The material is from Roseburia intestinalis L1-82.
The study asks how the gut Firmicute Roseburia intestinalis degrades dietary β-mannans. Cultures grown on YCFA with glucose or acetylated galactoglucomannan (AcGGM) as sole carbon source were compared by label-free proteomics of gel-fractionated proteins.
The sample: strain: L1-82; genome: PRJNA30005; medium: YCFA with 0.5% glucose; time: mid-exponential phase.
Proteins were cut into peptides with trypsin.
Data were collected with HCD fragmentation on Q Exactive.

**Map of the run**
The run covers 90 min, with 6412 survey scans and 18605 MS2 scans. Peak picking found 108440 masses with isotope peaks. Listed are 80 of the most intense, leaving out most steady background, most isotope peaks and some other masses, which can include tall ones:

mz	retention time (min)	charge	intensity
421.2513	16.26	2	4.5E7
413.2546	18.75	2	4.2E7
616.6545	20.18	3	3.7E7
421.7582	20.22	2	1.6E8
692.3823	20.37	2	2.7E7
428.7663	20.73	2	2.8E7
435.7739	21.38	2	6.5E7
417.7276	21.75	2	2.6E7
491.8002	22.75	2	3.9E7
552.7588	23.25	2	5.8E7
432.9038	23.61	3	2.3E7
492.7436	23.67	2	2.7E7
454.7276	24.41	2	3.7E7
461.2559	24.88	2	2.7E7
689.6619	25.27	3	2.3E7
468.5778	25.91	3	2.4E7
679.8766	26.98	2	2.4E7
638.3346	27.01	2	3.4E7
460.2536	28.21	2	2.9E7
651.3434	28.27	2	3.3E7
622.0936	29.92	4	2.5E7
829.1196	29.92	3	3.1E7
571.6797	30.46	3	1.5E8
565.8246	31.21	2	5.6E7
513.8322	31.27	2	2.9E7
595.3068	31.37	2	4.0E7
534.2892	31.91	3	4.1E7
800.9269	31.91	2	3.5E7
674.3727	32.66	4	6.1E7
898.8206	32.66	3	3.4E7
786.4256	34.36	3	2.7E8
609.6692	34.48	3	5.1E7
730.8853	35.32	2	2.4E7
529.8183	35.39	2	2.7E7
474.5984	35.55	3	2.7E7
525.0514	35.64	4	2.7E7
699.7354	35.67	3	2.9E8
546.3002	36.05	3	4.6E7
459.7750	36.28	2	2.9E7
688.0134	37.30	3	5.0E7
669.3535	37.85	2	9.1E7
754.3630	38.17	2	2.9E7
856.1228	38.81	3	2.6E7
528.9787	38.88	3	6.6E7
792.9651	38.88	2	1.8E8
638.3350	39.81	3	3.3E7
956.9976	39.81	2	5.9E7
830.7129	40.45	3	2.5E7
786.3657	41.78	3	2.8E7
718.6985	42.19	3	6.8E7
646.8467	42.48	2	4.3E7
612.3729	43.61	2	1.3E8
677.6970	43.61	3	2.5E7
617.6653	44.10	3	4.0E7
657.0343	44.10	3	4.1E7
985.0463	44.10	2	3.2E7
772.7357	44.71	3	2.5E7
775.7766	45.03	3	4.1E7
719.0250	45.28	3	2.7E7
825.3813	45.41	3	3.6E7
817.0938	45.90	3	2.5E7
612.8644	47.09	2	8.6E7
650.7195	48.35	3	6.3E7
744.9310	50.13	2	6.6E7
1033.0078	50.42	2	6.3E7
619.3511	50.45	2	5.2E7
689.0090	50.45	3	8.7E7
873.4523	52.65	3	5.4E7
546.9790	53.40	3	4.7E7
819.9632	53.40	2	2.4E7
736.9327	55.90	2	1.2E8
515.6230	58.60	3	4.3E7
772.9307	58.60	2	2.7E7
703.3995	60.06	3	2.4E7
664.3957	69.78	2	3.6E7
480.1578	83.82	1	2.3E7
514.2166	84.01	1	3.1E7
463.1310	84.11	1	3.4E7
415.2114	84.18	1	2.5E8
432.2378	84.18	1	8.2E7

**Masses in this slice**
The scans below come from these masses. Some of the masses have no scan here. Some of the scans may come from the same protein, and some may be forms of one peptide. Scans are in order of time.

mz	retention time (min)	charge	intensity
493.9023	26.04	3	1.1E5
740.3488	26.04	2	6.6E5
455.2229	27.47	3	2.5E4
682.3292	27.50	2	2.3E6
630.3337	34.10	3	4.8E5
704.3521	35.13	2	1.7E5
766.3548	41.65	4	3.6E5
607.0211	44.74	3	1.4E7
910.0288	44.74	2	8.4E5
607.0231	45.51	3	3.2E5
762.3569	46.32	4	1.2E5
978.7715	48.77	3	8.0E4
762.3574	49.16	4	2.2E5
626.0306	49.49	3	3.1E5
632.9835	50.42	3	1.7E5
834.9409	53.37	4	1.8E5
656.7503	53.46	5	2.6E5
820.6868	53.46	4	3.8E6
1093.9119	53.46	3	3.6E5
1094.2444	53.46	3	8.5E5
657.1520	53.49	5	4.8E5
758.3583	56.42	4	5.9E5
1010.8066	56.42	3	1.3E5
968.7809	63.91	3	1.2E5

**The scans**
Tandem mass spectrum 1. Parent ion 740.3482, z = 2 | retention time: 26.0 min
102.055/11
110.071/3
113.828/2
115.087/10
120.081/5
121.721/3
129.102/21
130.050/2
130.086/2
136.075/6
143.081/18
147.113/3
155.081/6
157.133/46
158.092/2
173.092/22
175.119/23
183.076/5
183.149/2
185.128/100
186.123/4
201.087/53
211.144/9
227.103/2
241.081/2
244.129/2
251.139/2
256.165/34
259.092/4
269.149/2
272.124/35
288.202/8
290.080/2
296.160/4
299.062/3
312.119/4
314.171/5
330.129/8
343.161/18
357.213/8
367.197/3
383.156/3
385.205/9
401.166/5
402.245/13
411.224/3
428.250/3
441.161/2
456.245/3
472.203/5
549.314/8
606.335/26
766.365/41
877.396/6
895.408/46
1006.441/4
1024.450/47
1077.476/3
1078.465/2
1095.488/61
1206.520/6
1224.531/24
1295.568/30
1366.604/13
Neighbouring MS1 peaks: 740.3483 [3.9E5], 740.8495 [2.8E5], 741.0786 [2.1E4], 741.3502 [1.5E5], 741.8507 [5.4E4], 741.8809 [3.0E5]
Explained peaks: 102.055: E immonium | 115.087: int AA-CO | 120.081: F immonium | 143.081: int AA | 157.133: a2 | 158.092: y1-NH3 | 173.092: int AE-CO | 175.119: y1 | 183.076: int AE-H2O | 185.128: b2 | 201.087: int AE | 241.081: int EE-H2O | 256.165: b3 | 259.092: int EE | 272.124: int AAE | 288.202: y2 | 290.080: int EC(+57.02) | 312.119: int EAE-H2O | 330.129: int EAE | 343.161: int AAEA | 357.213: a4 | 367.197: b4-H2O | 385.205: b4 | 401.166: int AEAE | 402.245: y3 | 428.250: a5 | 456.245: b5 | 549.314: y4 | 606.335: y5 | 766.365: y6 | 877.396: y7-H2O | 895.408: y7 | 1006.441: y8-H2O | 1024.450: y8 | 1077.476: y9-H2O | 1095.488: y9 | 1206.520: y10-H2O | 1224.531: y10 | 1295.568: y11 | 1366.604: y12
Interpretation: IAAEAEEC(+57.02)GFNIR
Confidence in the match: 99%
From: Phosphate acetyltransferase (pta, C7GFE6)

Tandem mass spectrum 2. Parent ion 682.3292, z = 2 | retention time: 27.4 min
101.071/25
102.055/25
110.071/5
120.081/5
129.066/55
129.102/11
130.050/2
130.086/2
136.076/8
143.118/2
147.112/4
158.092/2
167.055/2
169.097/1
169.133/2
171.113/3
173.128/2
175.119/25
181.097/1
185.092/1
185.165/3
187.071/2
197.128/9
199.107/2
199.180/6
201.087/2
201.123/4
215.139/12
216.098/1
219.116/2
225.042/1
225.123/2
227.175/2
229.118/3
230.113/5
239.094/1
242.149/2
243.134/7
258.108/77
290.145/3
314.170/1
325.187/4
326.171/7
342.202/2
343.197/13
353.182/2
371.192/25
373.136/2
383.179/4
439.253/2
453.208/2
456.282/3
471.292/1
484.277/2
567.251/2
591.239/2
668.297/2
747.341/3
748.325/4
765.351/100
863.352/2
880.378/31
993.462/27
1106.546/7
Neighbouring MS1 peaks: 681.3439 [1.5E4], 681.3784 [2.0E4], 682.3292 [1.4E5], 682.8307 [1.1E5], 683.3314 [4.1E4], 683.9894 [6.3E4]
Explained peaks: 101.071: a2 | 102.055: E immonium | 129.066: b2 | 136.076: Y immonium | 158.092: y1-NH3 | 171.113: int PT-CO | 175.119: y1 | 181.097: int PT-H2O | 199.107: int PT | 199.180: int II-CO | 201.087: int AE | 201.123: int ID-CO | 215.139: int EI-CO | 216.098: int TN | 225.123: int EI-H2O | 227.175: int II | 229.118: int ID | 230.113: a3 | 243.134: int EI | 258.108: b3 | 290.145: y2 | 314.170: int AEI | 326.171: int IDP | 342.202: int IID | 343.197: a4 | 353.182: b4-H2O | 371.192: b4 | 383.179: y6^2 | 439.253: int IIDP | 453.208: y3 | 456.282: a5 | 484.277: b5 | 567.251: y4 | 591.239: int PTNYD | 668.297: y5 | 747.341: y6-H2O | 748.325: y6-NH3 | 765.351: y6 | 863.352: y7-NH3 | 880.378: y7 | 993.462: y8 | 1106.546: y9
Interpretation: GAEIIDPTNYDR
Confidence in the match: 99%
From: Phosphate acetyltransferase (pta, C7GFE6)

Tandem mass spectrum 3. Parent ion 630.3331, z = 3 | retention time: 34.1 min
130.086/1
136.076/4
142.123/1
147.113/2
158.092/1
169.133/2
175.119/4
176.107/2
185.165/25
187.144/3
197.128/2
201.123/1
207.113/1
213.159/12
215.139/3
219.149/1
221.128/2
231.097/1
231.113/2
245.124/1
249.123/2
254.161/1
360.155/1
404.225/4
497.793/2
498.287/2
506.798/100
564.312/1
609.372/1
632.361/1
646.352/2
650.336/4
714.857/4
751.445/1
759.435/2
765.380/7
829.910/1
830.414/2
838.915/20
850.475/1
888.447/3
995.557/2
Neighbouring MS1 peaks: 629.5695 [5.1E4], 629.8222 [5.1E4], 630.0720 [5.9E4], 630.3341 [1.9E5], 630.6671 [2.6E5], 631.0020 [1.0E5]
Explained peaks: 158.092: y1-NH3 | 175.119: y1 | 185.165: a2 | 213.159: b2 | 221.128: int FT-CO | 231.097: int TE | 231.113: int FT-H2O | 245.124: y2-NH3 | 249.123: int FT | 254.161: int PR | 404.225: y4 | 497.793: y9-H2O^2 | 498.287: y9-NH3^2 | 506.798: y9^2 | 564.312: y10^2 | 609.372: int PRILE | 646.352: y6 | 650.336: y12^2 | 714.857: y13^2 | 759.435: y7 | 765.380: y14^2 | 829.910: y15-H2O^2 | 830.414: y15-H2O^2 isotope | 838.915: y15^2 | 888.447: y16^2 | 995.557: y9-NH3
Interpretation: IVFTEGDDPRILEAASR
Confidence in the match: 99%
From: Phosphate acetyltransferase (pta, C7GFE6)

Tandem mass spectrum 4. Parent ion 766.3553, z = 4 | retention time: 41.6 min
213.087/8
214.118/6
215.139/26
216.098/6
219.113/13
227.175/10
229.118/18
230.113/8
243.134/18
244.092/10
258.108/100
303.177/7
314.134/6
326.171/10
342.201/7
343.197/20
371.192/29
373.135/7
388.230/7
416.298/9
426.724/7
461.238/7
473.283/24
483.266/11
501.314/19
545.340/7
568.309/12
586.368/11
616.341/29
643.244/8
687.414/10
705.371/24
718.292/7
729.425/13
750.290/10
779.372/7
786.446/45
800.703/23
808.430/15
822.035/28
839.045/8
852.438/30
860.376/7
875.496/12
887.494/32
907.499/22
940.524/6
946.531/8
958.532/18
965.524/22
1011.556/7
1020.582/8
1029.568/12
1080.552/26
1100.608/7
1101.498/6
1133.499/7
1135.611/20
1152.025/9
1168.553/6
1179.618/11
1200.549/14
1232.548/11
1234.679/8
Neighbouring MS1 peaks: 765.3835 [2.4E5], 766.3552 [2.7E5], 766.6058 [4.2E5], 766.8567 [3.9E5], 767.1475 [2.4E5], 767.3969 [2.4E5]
Compared with scan 2, the neutral mass is about 1698.75 Da heavier. Shared peaks include scan 2's b3 and b4. Shifted by that mass, divided by the ion's charge: that scan's y6^2 to 1232.548 (y19^2 here).
Explained peaks: 230.113: a3 | 258.108: b3 | 314.134: int DPT | 326.171: int IDP | 342.201: int IID | 343.197: a4 | 371.192: b4 | 416.298: y3 | 426.724: y6^2 | 483.266: y7^2 | 545.340: y4 | 705.371: y5 | 822.035: y19^3 | 852.438: y6 | 860.376: y20^3 | 965.524: y7 | 1080.552: y8 | 1101.498: y17-CH4SO^2 | 1133.499: y17^2 | 1179.618: y9 | 1200.549: y19-CH4SO^2 | 1232.548: y19^2
Interpretation: GAEIIDPTNYDRM(+15.99)DEM(+15.99)VDLFC(+57.02)ELRK
Confidence in the match: 99%
From: Phosphate acetyltransferase (pta, C7GFE6)

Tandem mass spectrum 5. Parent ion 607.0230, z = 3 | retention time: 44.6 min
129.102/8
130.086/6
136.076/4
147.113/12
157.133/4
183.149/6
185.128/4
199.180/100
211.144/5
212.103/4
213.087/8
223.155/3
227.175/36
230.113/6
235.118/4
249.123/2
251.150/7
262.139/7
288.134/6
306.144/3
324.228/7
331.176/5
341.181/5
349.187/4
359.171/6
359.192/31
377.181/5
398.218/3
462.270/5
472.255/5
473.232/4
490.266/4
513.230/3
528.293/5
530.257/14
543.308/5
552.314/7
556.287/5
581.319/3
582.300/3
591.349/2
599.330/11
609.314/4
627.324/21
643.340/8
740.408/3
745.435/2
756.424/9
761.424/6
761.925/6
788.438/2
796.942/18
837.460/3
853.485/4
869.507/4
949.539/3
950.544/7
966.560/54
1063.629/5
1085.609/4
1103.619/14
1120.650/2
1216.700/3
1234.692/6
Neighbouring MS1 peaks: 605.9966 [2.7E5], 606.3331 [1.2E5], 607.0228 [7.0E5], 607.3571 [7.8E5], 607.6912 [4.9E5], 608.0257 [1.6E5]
Explained peaks: 129.102: y1-H2O | 130.086: y1-NH3 | 147.113: y1 | 157.133: int LA-CO | 183.149: int PI-CO | 185.128: int LA | 199.180: a2 | 211.144: int PI | 212.103: int NP | 213.087: int PD | 223.155: int LH-CO | 227.175: b2 | 230.113: int AGT | 235.118: int HP | 249.123: int TF | 251.150: int LH | 262.139: y2 | 288.134: int GTF-H2O | 306.144: int GTF | 324.228: int PIL | 341.181: y3-H2O | 359.192: y3 | 377.181: int AGTF | 398.218: int FLH | 473.232: y4 | 513.230: y5-NH3 | 530.257: y5 | 543.308: y10-H2O^2 | 552.314: y10^2 | 643.340: y6 | 756.424: y7 | 761.424: y14^2 | 761.925: y14^2 isotope | 796.942: y15^2 | 853.485: b8 | 869.507: y8 | 949.539: y9-NH3 | 950.544: b9 | 966.560: y9 | 1063.629: b10 | 1085.609: y10-H2O | 1103.619: y10 | 1216.700: y11
Interpretation: LLAGTFLHPILIGNPDK
Confidence in the match: 99%
From: Phosphate acetyltransferase (pta, C7GFE6)

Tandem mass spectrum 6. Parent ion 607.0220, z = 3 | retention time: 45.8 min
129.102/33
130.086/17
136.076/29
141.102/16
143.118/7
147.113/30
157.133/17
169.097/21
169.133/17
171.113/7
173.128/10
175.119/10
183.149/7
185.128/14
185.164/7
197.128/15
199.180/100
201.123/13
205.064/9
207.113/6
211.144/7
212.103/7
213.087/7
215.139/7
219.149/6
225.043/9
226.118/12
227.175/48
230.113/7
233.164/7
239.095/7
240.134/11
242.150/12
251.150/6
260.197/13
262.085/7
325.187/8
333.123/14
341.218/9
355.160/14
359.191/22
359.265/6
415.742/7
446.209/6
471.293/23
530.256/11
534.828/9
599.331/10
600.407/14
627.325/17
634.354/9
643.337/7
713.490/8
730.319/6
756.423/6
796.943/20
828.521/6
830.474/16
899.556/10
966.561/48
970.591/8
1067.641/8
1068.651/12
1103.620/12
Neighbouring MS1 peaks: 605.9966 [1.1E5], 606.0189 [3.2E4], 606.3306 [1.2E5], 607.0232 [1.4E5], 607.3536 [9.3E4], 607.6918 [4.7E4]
The same precursor as scan 5. Recurring here: scan 5's y1, y3, y5, y6, y7, y9, y10 and y15^2.
Explained peaks: 129.102: y1-H2O | 130.086: y1-NH3 | 147.113: y1 | 199.180: a2 | 212.103: int AGT-H2O | 227.175: b2 | 230.113: int AGT | 242.150: int LAG | 359.191: y3 | 530.256: y5 | 643.337: y6 | 756.423: y7 | 796.943: y15^2 | 966.561: y9 | 1103.620: y10
Interpretation: LLAGTFLHPILIGNPDK
Confidence in the match: 99%
From: Phosphate acetyltransferase (pta, C7GFE6)
Likely co-fragmented peptide: M(+15.99)GGALSNTPAADLGAIVIK, 3+, precursor 605.67. Ions: 205.064: b2 | 260.197: y2 | 262.085: b3 | 333.123: b4 | 359.265: y3 | 446.209: b5 | 600.407: y6 | 713.490: y7 | 828.521: y8 | 899.556: y9 | 970.591: y10 | 1067.641: y11

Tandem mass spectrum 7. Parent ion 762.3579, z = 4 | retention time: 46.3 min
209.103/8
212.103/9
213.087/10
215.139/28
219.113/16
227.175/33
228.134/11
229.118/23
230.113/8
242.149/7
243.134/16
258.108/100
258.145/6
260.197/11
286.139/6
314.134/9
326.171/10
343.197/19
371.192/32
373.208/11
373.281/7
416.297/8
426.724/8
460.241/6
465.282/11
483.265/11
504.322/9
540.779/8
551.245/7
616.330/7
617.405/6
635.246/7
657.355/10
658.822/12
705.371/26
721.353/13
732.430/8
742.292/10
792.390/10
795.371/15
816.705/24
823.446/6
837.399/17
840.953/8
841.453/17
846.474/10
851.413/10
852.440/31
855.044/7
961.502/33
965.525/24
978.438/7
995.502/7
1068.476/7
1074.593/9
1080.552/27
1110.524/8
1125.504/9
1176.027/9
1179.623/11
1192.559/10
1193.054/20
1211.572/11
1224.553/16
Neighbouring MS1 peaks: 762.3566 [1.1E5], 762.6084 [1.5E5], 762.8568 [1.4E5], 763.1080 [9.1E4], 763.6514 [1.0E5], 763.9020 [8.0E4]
Compared with scan 4, this peptide measures about 15.99 Da lighter. Recurring here: scan 4's y3, y5, y6, y6^2, y7, y7^2, y8 and y9. Moved by the same mass, divided by the ion's charge: scan 4's y17^2 to 1125.504, y19^2 to 1224.553, y19^3 to 816.705, y20^3 to 855.044.
Explained peaks: 213.087: int DP | 215.139: int EI-CO | 227.175: int II | 229.118: int ID | 230.113: a3 | 243.134: int EI | 258.108: b3 | 314.134: int DPT | 326.171: int IDP | 343.197: a4 | 371.192: b4 | 416.297: y3 | 426.724: y6^2 | 483.265: y7^2 | 540.779: y8^2 | 705.371: y5 | 816.705: y19^3 | 852.440: y6 | 855.044: y20^3 | 965.525: y7 | 978.438: y15-NH3^2 | 1068.476: y16^2 | 1080.552: y8 | 1125.504: y17^2 | 1176.027: y18^2 | 1179.623: y9 | 1192.559: y19-CH4SO^2 | 1193.054: y19-CH4SO^2 isotope | 1224.553: y19^2
Interpretation: GAEIIDPTNYDRM(+15.99)DEMVDLFC(+57.02)ELRK
Confidence in the match: 55%
Alternatives: GAEIIDPTNYDRMDEM(+15.99)VDLFC(+57.02)ELRK, 45%
From: Phosphate acetyltransferase (pta, C7GFE6)

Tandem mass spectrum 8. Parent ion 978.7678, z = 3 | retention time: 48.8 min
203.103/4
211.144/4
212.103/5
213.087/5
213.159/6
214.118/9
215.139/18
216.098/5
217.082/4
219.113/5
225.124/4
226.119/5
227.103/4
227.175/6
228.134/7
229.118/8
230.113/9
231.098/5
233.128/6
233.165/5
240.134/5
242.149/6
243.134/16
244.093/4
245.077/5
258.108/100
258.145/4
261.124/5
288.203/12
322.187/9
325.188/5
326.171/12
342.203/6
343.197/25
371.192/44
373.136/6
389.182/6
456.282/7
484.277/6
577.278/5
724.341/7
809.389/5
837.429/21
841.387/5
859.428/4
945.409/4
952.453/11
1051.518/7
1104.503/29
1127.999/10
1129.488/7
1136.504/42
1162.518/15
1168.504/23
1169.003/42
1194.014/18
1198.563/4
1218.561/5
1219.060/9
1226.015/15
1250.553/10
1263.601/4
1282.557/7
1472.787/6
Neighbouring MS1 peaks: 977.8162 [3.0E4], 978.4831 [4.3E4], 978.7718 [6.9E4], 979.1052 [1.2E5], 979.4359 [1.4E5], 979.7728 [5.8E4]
Compared with scan 4, the neutral mass is about 128.11 Da lighter. The peaks in common include that scan's b3 and b4. Moved by the same mass, divided by the ion's charge: scan 4's y6 to 724.341 (y5 here), y7 to 837.429 (y6 here), y8 to 952.453 (y7 here), y9 to 1051.518 (y8 here), y19^2 to 1168.504 (y18^2 here).
Explained peaks: 230.113: a3 | 258.108: b3 | 288.203: y2 | 326.171: int IDP | 342.203: int IID | 343.197: a4 | 371.192: b4 | 456.282: a5 | 484.277: b5 | 577.278: y4 | 724.341: y5 | 837.429: y6 | 952.453: y7 | 1051.518: y8 | 1136.504: y18-CH4SO^2 | 1168.504: y18^2 | 1169.003: y18^2 isotope | 1194.014: y19-CH4SO^2 | 1198.563: y9 | 1226.015: y19^2 | 1250.553: y20-CH4SO^2 | 1263.601: y10-CH4SO | 1282.557: y20^2
Interpretation: GAEIIDPTNYDRM(+15.99)DEM(+15.99)VDLFC(+57.02)ELR
Confidence in the match: 90%
From: Phosphate acetyltransferase (pta, C7GFE6)

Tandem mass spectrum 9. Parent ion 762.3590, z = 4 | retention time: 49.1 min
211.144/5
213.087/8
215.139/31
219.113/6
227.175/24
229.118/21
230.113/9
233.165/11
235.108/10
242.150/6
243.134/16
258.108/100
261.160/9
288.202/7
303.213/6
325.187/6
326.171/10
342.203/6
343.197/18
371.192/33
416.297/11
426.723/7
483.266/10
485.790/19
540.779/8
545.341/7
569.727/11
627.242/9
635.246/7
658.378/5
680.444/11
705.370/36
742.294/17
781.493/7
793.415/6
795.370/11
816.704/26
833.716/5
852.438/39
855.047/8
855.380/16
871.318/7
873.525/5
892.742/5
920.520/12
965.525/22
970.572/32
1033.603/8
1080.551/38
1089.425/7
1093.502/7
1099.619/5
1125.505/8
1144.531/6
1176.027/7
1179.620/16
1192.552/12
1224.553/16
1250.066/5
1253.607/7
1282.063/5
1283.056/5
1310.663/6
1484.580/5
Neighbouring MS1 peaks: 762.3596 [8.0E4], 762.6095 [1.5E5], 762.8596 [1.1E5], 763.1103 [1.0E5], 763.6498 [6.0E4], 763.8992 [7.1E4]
Against scan 4, this peptide measures about 15.99 Da lighter. The peaks in common include scan 4's y4, y5, y6, y6^2, y7, y7^2, y8 and y9. Moved by the same mass, divided by the ion's charge: that scan's y17^2 to 1125.505, y19^2 to 1224.553, y19^3 to 816.704, y20^3 to 855.047.
Explained peaks: 213.087: int DP | 215.139: int EI-CO | 227.175: int II | 229.118: int ID | 230.113: a3 | 233.165: int LF-CO | 243.134: int EI | 258.108: b3 | 261.160: int LF | 303.213: y2 | 326.171: int IDP | 342.203: int IID | 343.197: a4 | 371.192: b4 | 416.297: y3 | 426.723: y6^2 | 483.266: y7^2 | 540.779: y8^2 | 545.341: y4 | 705.370: y5 | 816.704: y19^3 | 852.438: y6 | 855.047: y20^3 | 855.380: y20^3 isotope | 892.742: y21^3 | 965.525: y7 | 1080.551: y8 | 1093.502: y17-CH4SO^2 | 1125.505: y17^2 | 1176.027: y18^2 | 1179.620: y9 | 1192.552: y19-CH4SO^2 | 1224.553: y19^2 | 1250.066: y20-CH4SO^2 | 1282.063: y20^2 | 1310.663: y10
Interpretation: GAEIIDPTNYDRM(+15.99)DEMVDLFC(+57.02)ELRK
Confidence in the match: 90%
Alternatives: GAEIIDPTNYDRMDEM(+15.99)VDLFC(+57.02)ELRK, 10%
From: Phosphate acetyltransferase (pta, C7GFE6)

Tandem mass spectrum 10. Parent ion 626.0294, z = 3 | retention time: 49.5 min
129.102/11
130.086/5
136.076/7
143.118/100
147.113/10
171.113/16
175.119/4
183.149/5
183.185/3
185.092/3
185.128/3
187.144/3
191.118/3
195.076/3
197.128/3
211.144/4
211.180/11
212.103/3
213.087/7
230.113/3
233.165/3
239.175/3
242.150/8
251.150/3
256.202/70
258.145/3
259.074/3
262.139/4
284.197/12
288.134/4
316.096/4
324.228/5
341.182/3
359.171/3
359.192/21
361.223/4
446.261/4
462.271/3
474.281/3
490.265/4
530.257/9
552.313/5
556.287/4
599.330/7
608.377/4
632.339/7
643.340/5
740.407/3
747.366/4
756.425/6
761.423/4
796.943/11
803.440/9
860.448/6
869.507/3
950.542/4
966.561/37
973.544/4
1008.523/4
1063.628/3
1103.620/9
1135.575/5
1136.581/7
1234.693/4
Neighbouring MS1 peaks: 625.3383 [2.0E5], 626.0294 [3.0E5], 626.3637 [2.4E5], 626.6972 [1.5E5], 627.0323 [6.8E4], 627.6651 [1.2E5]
Against scan 5, the neutral mass is about 57.02 Da heavier. Shared peaks include that scan's y6, y7, y8, y9, y10, y10^2, y14^2 and y15^2. Moved by the same mass: scan 5's b2 to 284.197.
Explained peaks: 129.102: y1-H2O | 130.086: y1-NH3 | 143.118: a1 | 147.113: y1 | 171.113: b1 | 183.149: int PI-CO | 185.092: int PD-CO | 185.128: int LA | 211.144: int PI | 212.103: int NP | 213.087: int PD | 230.113: int AGT | 242.150: int LAG | 251.150: int LH | 256.202: a2 | 262.139: y2 | 284.197: b2 | 324.228: int PIL | 341.182: y3-H2O | 359.192: y3 | 530.257: y5 | 552.313: y10^2 | 608.377: int PILIGN | 643.340: y6 | 756.425: y7 | 761.423: y14^2 | 796.943: y15^2 | 869.507: y8 | 966.561: y9 | 1103.620: y10
Interpretation: (+57.02)-LLAGTFLHPILIGNPDK
Confidence in the match: 90%
From: Phosphate acetyltransferase (pta, C7GFE6)

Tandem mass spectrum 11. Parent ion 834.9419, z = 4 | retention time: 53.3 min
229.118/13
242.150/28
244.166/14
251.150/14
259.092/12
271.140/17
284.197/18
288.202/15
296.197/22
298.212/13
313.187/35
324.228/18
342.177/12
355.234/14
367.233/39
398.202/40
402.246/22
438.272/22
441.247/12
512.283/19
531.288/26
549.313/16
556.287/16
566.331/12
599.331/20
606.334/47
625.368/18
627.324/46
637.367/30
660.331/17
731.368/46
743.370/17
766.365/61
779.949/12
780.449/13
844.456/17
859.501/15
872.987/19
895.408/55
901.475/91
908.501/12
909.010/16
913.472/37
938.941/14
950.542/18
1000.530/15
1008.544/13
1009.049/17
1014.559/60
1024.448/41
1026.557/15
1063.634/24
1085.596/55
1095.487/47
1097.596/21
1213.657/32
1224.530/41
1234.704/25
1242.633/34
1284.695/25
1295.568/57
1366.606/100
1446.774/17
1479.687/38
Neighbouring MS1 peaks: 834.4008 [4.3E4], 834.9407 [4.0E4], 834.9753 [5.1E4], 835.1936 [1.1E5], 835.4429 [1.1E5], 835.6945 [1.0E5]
Relative to scan 1, the neutral mass is about 1857.06 Da heavier. The peaks in common include scan 1's y5, y6, y7, y8, y9, y10, y11 and y12.
Explained peaks: 242.150: int LAG | 284.197: int LIG | 288.202: y2 | 298.212: b3 | 324.228: int PIL | 355.234: b4 | 398.202: int PDK(+57.02) | 402.246: y3 | 438.272: b5-H2O | 549.313: y4 | 606.334: y5 | 766.365: y6 | 895.408: y7 | 938.941: y16^2 | 950.542: b9 | 1024.448: y8 | 1063.634: b10 | 1095.487: y9 | 1224.530: y10 | 1242.633: y22^2 | 1295.568: y11 | 1366.606: y12 | 1479.687: y13
Interpretation: LLAGTFLHPILIGNPDK(+57.02)IAAEAEEC(+57.02)GFNIR
Confidence in the match: 65%
Alternatives: LLAGTFLHPILIGNPD(+57.02)KIAAEAEEC(+57.02)GFNIR, 5%
From: Phosphate acetyltransferase (pta, C7GFE6), if the peptide is right

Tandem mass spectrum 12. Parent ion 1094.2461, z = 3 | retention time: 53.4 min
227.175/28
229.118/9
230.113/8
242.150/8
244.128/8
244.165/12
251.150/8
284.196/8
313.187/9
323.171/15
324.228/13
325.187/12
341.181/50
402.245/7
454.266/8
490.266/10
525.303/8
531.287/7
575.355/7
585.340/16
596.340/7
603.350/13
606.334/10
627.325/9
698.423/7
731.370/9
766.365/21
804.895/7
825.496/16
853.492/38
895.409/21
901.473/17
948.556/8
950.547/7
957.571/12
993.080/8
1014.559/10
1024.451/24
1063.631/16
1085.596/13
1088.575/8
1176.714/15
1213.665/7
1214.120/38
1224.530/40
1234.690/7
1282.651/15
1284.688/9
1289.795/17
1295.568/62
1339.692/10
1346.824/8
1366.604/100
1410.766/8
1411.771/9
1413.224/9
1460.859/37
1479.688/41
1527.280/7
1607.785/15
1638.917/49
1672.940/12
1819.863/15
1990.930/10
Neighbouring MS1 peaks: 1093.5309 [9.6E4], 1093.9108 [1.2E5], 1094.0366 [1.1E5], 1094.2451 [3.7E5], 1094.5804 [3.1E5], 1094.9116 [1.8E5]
Explained peaks: 227.175: b2 | 230.113: int AGT | 242.150: int LAG | 244.128: int DK | 251.150: int LH | 284.196: int LIG | 324.228: int PIL | 341.181: int PDK | 402.245: y3 | 454.266: int PDKI | 525.303: int PDKIA | 575.355: a6 | 585.340: b6-H2O | 596.340: int PDKIAA | 603.350: b6 | 606.334: y5 | 698.423: b7-H2O | 766.365: y6 | 825.496: a8 | 853.492: b8 | 895.409: y7 | 948.556: b18-H2O^2 | 950.547: b9 | 957.571: b18^2 | 993.080: b19^2 | 1024.451: y8 | 1063.631: b10 | 1176.714: b11 | 1214.120: y22^2 | 1224.530: y10 | 1282.651: y23^2 | 1289.795: b12 | 1295.568: y11 | 1346.824: b13 | 1366.604: y12 | 1460.859: b14 | 1479.688: y13 | 1527.280: y28^2 | 1607.785: y14 | 1672.940: b16 | 1819.863: y16 | 1990.930: y18
Interpretation: LLAGTFLHPILIGNPDKIAAEAEEC(+57.02)GFNIR as its M+1 isotope
Confidence in the match: 99%
From: Phosphate acetyltransferase (pta, C7GFE6)

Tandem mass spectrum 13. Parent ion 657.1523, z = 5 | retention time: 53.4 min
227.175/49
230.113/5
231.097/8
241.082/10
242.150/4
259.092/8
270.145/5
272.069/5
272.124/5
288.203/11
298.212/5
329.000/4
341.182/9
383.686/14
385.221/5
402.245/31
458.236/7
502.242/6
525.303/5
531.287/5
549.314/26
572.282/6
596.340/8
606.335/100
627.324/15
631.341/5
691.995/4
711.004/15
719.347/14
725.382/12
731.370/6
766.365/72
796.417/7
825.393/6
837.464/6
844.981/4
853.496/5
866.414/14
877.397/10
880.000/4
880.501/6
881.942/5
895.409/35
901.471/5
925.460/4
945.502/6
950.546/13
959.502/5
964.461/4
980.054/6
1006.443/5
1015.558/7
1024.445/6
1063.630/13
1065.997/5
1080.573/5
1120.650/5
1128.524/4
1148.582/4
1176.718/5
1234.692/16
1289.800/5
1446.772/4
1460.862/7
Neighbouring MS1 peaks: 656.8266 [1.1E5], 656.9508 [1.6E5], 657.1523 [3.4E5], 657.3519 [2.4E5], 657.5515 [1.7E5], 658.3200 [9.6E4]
Explained peaks: 227.175: b2 | 230.113: int AGT | 231.097: int EE-CO | 241.082: int EE-H2O | 242.150: int LAG | 259.092: int EE | 272.124: int AAE | 288.203: y2 | 298.212: b3 | 341.182: int PDK | 383.686: y6^2 | 385.221: y3-NH3 | 402.245: y3 | 525.303: int PDKIA | 549.314: y4 | 596.340: int PDKIAA | 606.335: y5 | 766.365: y6 | 853.496: b8 | 877.397: y7-H2O | 895.409: y7 | 950.546: b9 | 1006.443: y8-H2O | 1024.445: y8 | 1063.630: b10 | 1176.718: b11 | 1289.800: b12 | 1460.862: b14
Interpretation: LLAGTFLHPILIGNPDKIAAEAEEC(+57.02)GFNIR as its M+2 isotope
Confidence in the match: 95%
From: Phosphate acetyltransferase (pta, C7GFE6)

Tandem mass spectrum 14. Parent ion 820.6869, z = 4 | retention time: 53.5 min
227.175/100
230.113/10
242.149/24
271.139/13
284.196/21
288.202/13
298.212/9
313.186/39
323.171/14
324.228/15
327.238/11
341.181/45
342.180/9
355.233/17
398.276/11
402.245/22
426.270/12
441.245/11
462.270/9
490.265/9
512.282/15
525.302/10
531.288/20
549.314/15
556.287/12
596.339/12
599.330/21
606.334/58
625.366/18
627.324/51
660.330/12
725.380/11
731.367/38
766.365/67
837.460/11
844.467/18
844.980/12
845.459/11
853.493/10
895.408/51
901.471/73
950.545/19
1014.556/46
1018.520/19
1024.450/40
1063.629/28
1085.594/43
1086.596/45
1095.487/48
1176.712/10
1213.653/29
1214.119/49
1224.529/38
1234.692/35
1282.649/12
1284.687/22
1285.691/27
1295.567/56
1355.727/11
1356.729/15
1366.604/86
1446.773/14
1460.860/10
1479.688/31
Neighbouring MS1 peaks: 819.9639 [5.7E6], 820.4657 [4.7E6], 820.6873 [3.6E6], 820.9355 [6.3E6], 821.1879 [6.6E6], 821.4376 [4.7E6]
Relative to scan 5, the neutral mass is about 1460.67 Da heavier. The peaks in common include that scan's b2, b8, b9 and b10. Moved by the same mass, divided by the ion's charge: that scan's y10^2 to 1282.649 (y23^2 here).
Explained peaks: 227.175: b2 | 230.113: int AGT | 242.149: int LAG | 288.202: y2 | 298.212: b3 | 324.228: int PIL | 327.238: a4 | 341.181: int PDK | 355.233: b4 | 402.245: y3 | 525.302: int PDKIA | 549.314: y4 | 596.339: int PDKIAA | 606.334: y5 | 766.365: y6 | 853.493: b8 | 895.408: y7 | 950.545: b9 | 1018.520: y28^3 | 1024.450: y8 | 1063.629: b10 | 1095.487: y9 | 1176.712: b11 | 1214.119: y22^2 | 1224.529: y10 | 1282.649: y23^2 | 1295.567: y11 | 1366.604: y12 | 1460.860: b14 | 1479.688: y13
Interpretation: LLAGTFLHPILIGNPDKIAAEAEEC(+57.02)GFNIR
Confidence in the match: 99%
From: Phosphate acetyltransferase (pta, C7GFE6)
Likely co-fragmented peptide: IGIAAQALGIAEGALDR, 2+, precursor 819.97. Ions: 284.196: b3 | 426.270: b5 | 531.288: y5 | 625.366: b7 | 660.330: y6 | 731.367: y7 | 901.471: y9 | 1014.556: y10 | 1085.594: y11 | 1213.653: y12 | 1284.687: y13 | 1355.727: y14

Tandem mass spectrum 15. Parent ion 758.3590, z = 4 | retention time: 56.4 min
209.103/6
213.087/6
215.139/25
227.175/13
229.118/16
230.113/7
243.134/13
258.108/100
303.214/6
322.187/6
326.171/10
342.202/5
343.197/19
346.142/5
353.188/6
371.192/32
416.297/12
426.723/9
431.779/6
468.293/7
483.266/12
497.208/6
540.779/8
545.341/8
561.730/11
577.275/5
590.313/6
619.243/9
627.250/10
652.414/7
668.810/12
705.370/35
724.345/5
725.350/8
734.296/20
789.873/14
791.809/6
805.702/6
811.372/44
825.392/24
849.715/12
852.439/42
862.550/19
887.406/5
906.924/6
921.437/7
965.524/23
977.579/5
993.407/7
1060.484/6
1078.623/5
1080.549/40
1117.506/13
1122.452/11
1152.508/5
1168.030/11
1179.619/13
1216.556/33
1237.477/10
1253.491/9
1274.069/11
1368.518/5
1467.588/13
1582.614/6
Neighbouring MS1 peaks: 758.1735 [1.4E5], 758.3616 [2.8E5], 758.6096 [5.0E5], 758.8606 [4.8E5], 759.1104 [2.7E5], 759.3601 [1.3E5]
Relative to scan 9, this peptide measures about 16.00 Da lighter. Shared peaks include scan 9's y5, y6, y6^2, y7, y7^2, y8, y8^2 and y9. Moved by the same mass, divided by the ion's charge: scan 9's y17^2 to 1117.506, y18^2 to 1168.030, y19^2 to 1216.556, y19^3 to 811.372, y20^2 to 1274.069.
Explained peaks: 213.087: int DP | 215.139: int EI-CO | 227.175: int II | 229.118: int ID | 230.113: a3 | 243.134: int EI | 258.108: b3 | 303.214: y2 | 326.171: int IDP | 342.202: int IID | 343.197: a4 | 346.142: int MVD | 353.188: y5^2 | 371.192: b4 | 416.297: y3 | 426.723: y6^2 | 483.266: y7^2 | 540.779: y8^2 | 545.341: y4 | 590.313: y9^2 | 705.370: y5 | 811.372: y19^3 | 849.715: y20^3 | 852.439: y6 | 887.406: y21^3 | 921.437: y14^2 | 965.524: y7 | 1060.484: y16^2 | 1080.549: y8 | 1117.506: y17^2 | 1168.030: y18^2 | 1179.619: y9 | 1216.556: y19^2 | 1274.069: y20^2
Interpretation: GAEIIDPTNYDRMDEMVDLFC(+57.02)ELRK
Confidence in the match: 99%
From: Phosphate acetyltransferase (pta, C7GFE6)
Likely co-fragmented peptide: LVAHTGMDAMTHAIEAYVSTANC(+57.02)DFTDPLALHAIK, 5+, precursor 757.77. Ions: 468.293: y4 | 652.414: y6 | 825.392: b8 | 862.550: y8 | 977.579: y9 | 1078.623: y10

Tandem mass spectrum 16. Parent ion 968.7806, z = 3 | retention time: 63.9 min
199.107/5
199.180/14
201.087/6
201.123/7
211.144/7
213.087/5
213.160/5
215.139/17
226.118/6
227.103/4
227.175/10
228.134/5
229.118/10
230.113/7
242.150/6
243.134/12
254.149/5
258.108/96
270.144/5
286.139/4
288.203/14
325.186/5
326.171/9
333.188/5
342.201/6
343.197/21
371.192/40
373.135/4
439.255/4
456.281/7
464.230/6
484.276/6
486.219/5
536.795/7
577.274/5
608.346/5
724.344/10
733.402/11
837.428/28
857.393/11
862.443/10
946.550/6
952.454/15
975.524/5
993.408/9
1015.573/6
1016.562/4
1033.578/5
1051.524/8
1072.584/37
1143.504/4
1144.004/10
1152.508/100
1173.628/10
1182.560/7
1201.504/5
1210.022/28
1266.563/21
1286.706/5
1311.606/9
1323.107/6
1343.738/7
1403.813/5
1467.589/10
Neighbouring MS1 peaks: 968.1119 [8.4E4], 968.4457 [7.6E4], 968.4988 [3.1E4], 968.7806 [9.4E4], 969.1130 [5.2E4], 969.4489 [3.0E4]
Explained peaks: 199.107: int PT | 199.180: int II-CO | 201.087: int AE | 201.123: int ID-CO | 213.087: int DP | 215.139: int EI-CO | 227.175: int II | 229.118: int ID | 230.113: a3 | 243.134: int EI | 258.108: b3 | 288.203: y2 | 326.171: int IDP | 342.201: int IID | 343.197: a4 | 371.192: b4 | 439.255: int IIDP | 456.281: a5 | 484.276: b5 | 577.274: y4 | 724.344: y5 | 837.428: y6 | 857.393: y13^2 | 952.454: y7 | 1051.524: y8 | 1143.504: y18-H2O^2 | 1144.004: y18-NH3^2 | 1152.508: y18^2 | 1182.560: y9 | 1201.504: y19-NH3^2 | 1210.022: y19^2 | 1266.563: y20^2 | 1311.606: y10 | 1323.107: y21^2
Interpretation: GAEIIDPTNYDRMDEMVDLFC(+57.02)ELR as its M+2 isotope
Confidence in the match: 99%
From: Phosphate acetyltransferase (pta, C7GFE6)

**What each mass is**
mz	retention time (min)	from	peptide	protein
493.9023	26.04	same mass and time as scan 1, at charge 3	IAAEAEEC(+57.02)GFNIR	pta
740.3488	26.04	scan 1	IAAEAEEC(+57.02)GFNIR	pta
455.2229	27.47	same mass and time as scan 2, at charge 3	GAEIIDPTNYDR	pta
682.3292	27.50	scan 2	GAEIIDPTNYDR	pta
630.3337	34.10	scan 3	IVFTEGDDPRILEAASR	pta
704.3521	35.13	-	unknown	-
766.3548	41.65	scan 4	GAEIIDPTNYDRM(+15.99)DEM(+15.99)VDLFC(+57.02)ELRK	pta
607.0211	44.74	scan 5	LLAGTFLHPILIGNPDK	pta
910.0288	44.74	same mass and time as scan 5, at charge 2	LLAGTFLHPILIGNPDK	pta
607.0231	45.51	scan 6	LLAGTFLHPILIGNPDK	pta
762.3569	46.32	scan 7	GAEIIDPTNYDRM(+15.99)DEMVDLFC(+57.02)ELRK (site uncertain)	pta
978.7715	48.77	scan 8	GAEIIDPTNYDRM(+15.99)DEM(+15.99)VDLFC(+57.02)ELR	pta
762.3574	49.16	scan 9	GAEIIDPTNYDRM(+15.99)DEMVDLFC(+57.02)ELRK (site uncertain)	pta
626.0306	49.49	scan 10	(+57.02)-LLAGTFLHPILIGNPDK	pta
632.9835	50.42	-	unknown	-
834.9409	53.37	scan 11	LLAGTFLHPILIGNPDK(+57.02)IAAEAEEC(+57.02)GFNIR (uncertain)	pta, if the peptide is right
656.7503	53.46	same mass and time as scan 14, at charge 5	LLAGTFLHPILIGNPDKIAAEAEEC(+57.02)GFNIR	pta
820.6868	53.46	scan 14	LLAGTFLHPILIGNPDKIAAEAEEC(+57.02)GFNIR	pta
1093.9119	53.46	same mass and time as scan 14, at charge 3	LLAGTFLHPILIGNPDKIAAEAEEC(+57.02)GFNIR	pta
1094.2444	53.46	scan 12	LLAGTFLHPILIGNPDKIAAEAEEC(+57.02)GFNIR as its M+1 isotope	pta
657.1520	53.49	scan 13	LLAGTFLHPILIGNPDKIAAEAEEC(+57.02)GFNIR as its M+2 isotope	pta
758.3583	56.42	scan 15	GAEIIDPTNYDRMDEMVDLFC(+57.02)ELRK	pta
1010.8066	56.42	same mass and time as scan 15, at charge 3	GAEIIDPTNYDRMDEMVDLFC(+57.02)ELRK	pta
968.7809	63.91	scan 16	GAEIIDPTNYDRMDEMVDLFC(+57.02)ELR as its M+2 isotope	pta

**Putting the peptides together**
- Scans 1, 2, 3, 4, 5, 6, 7, 8, 9, 10, 12, 13, 14, 15 and 16: 7 peptides of Phosphate acetyltransferase (pta, C7GFE6). These scans cover residues 37-108 of its 346 residues. Scan 11 may belong here too.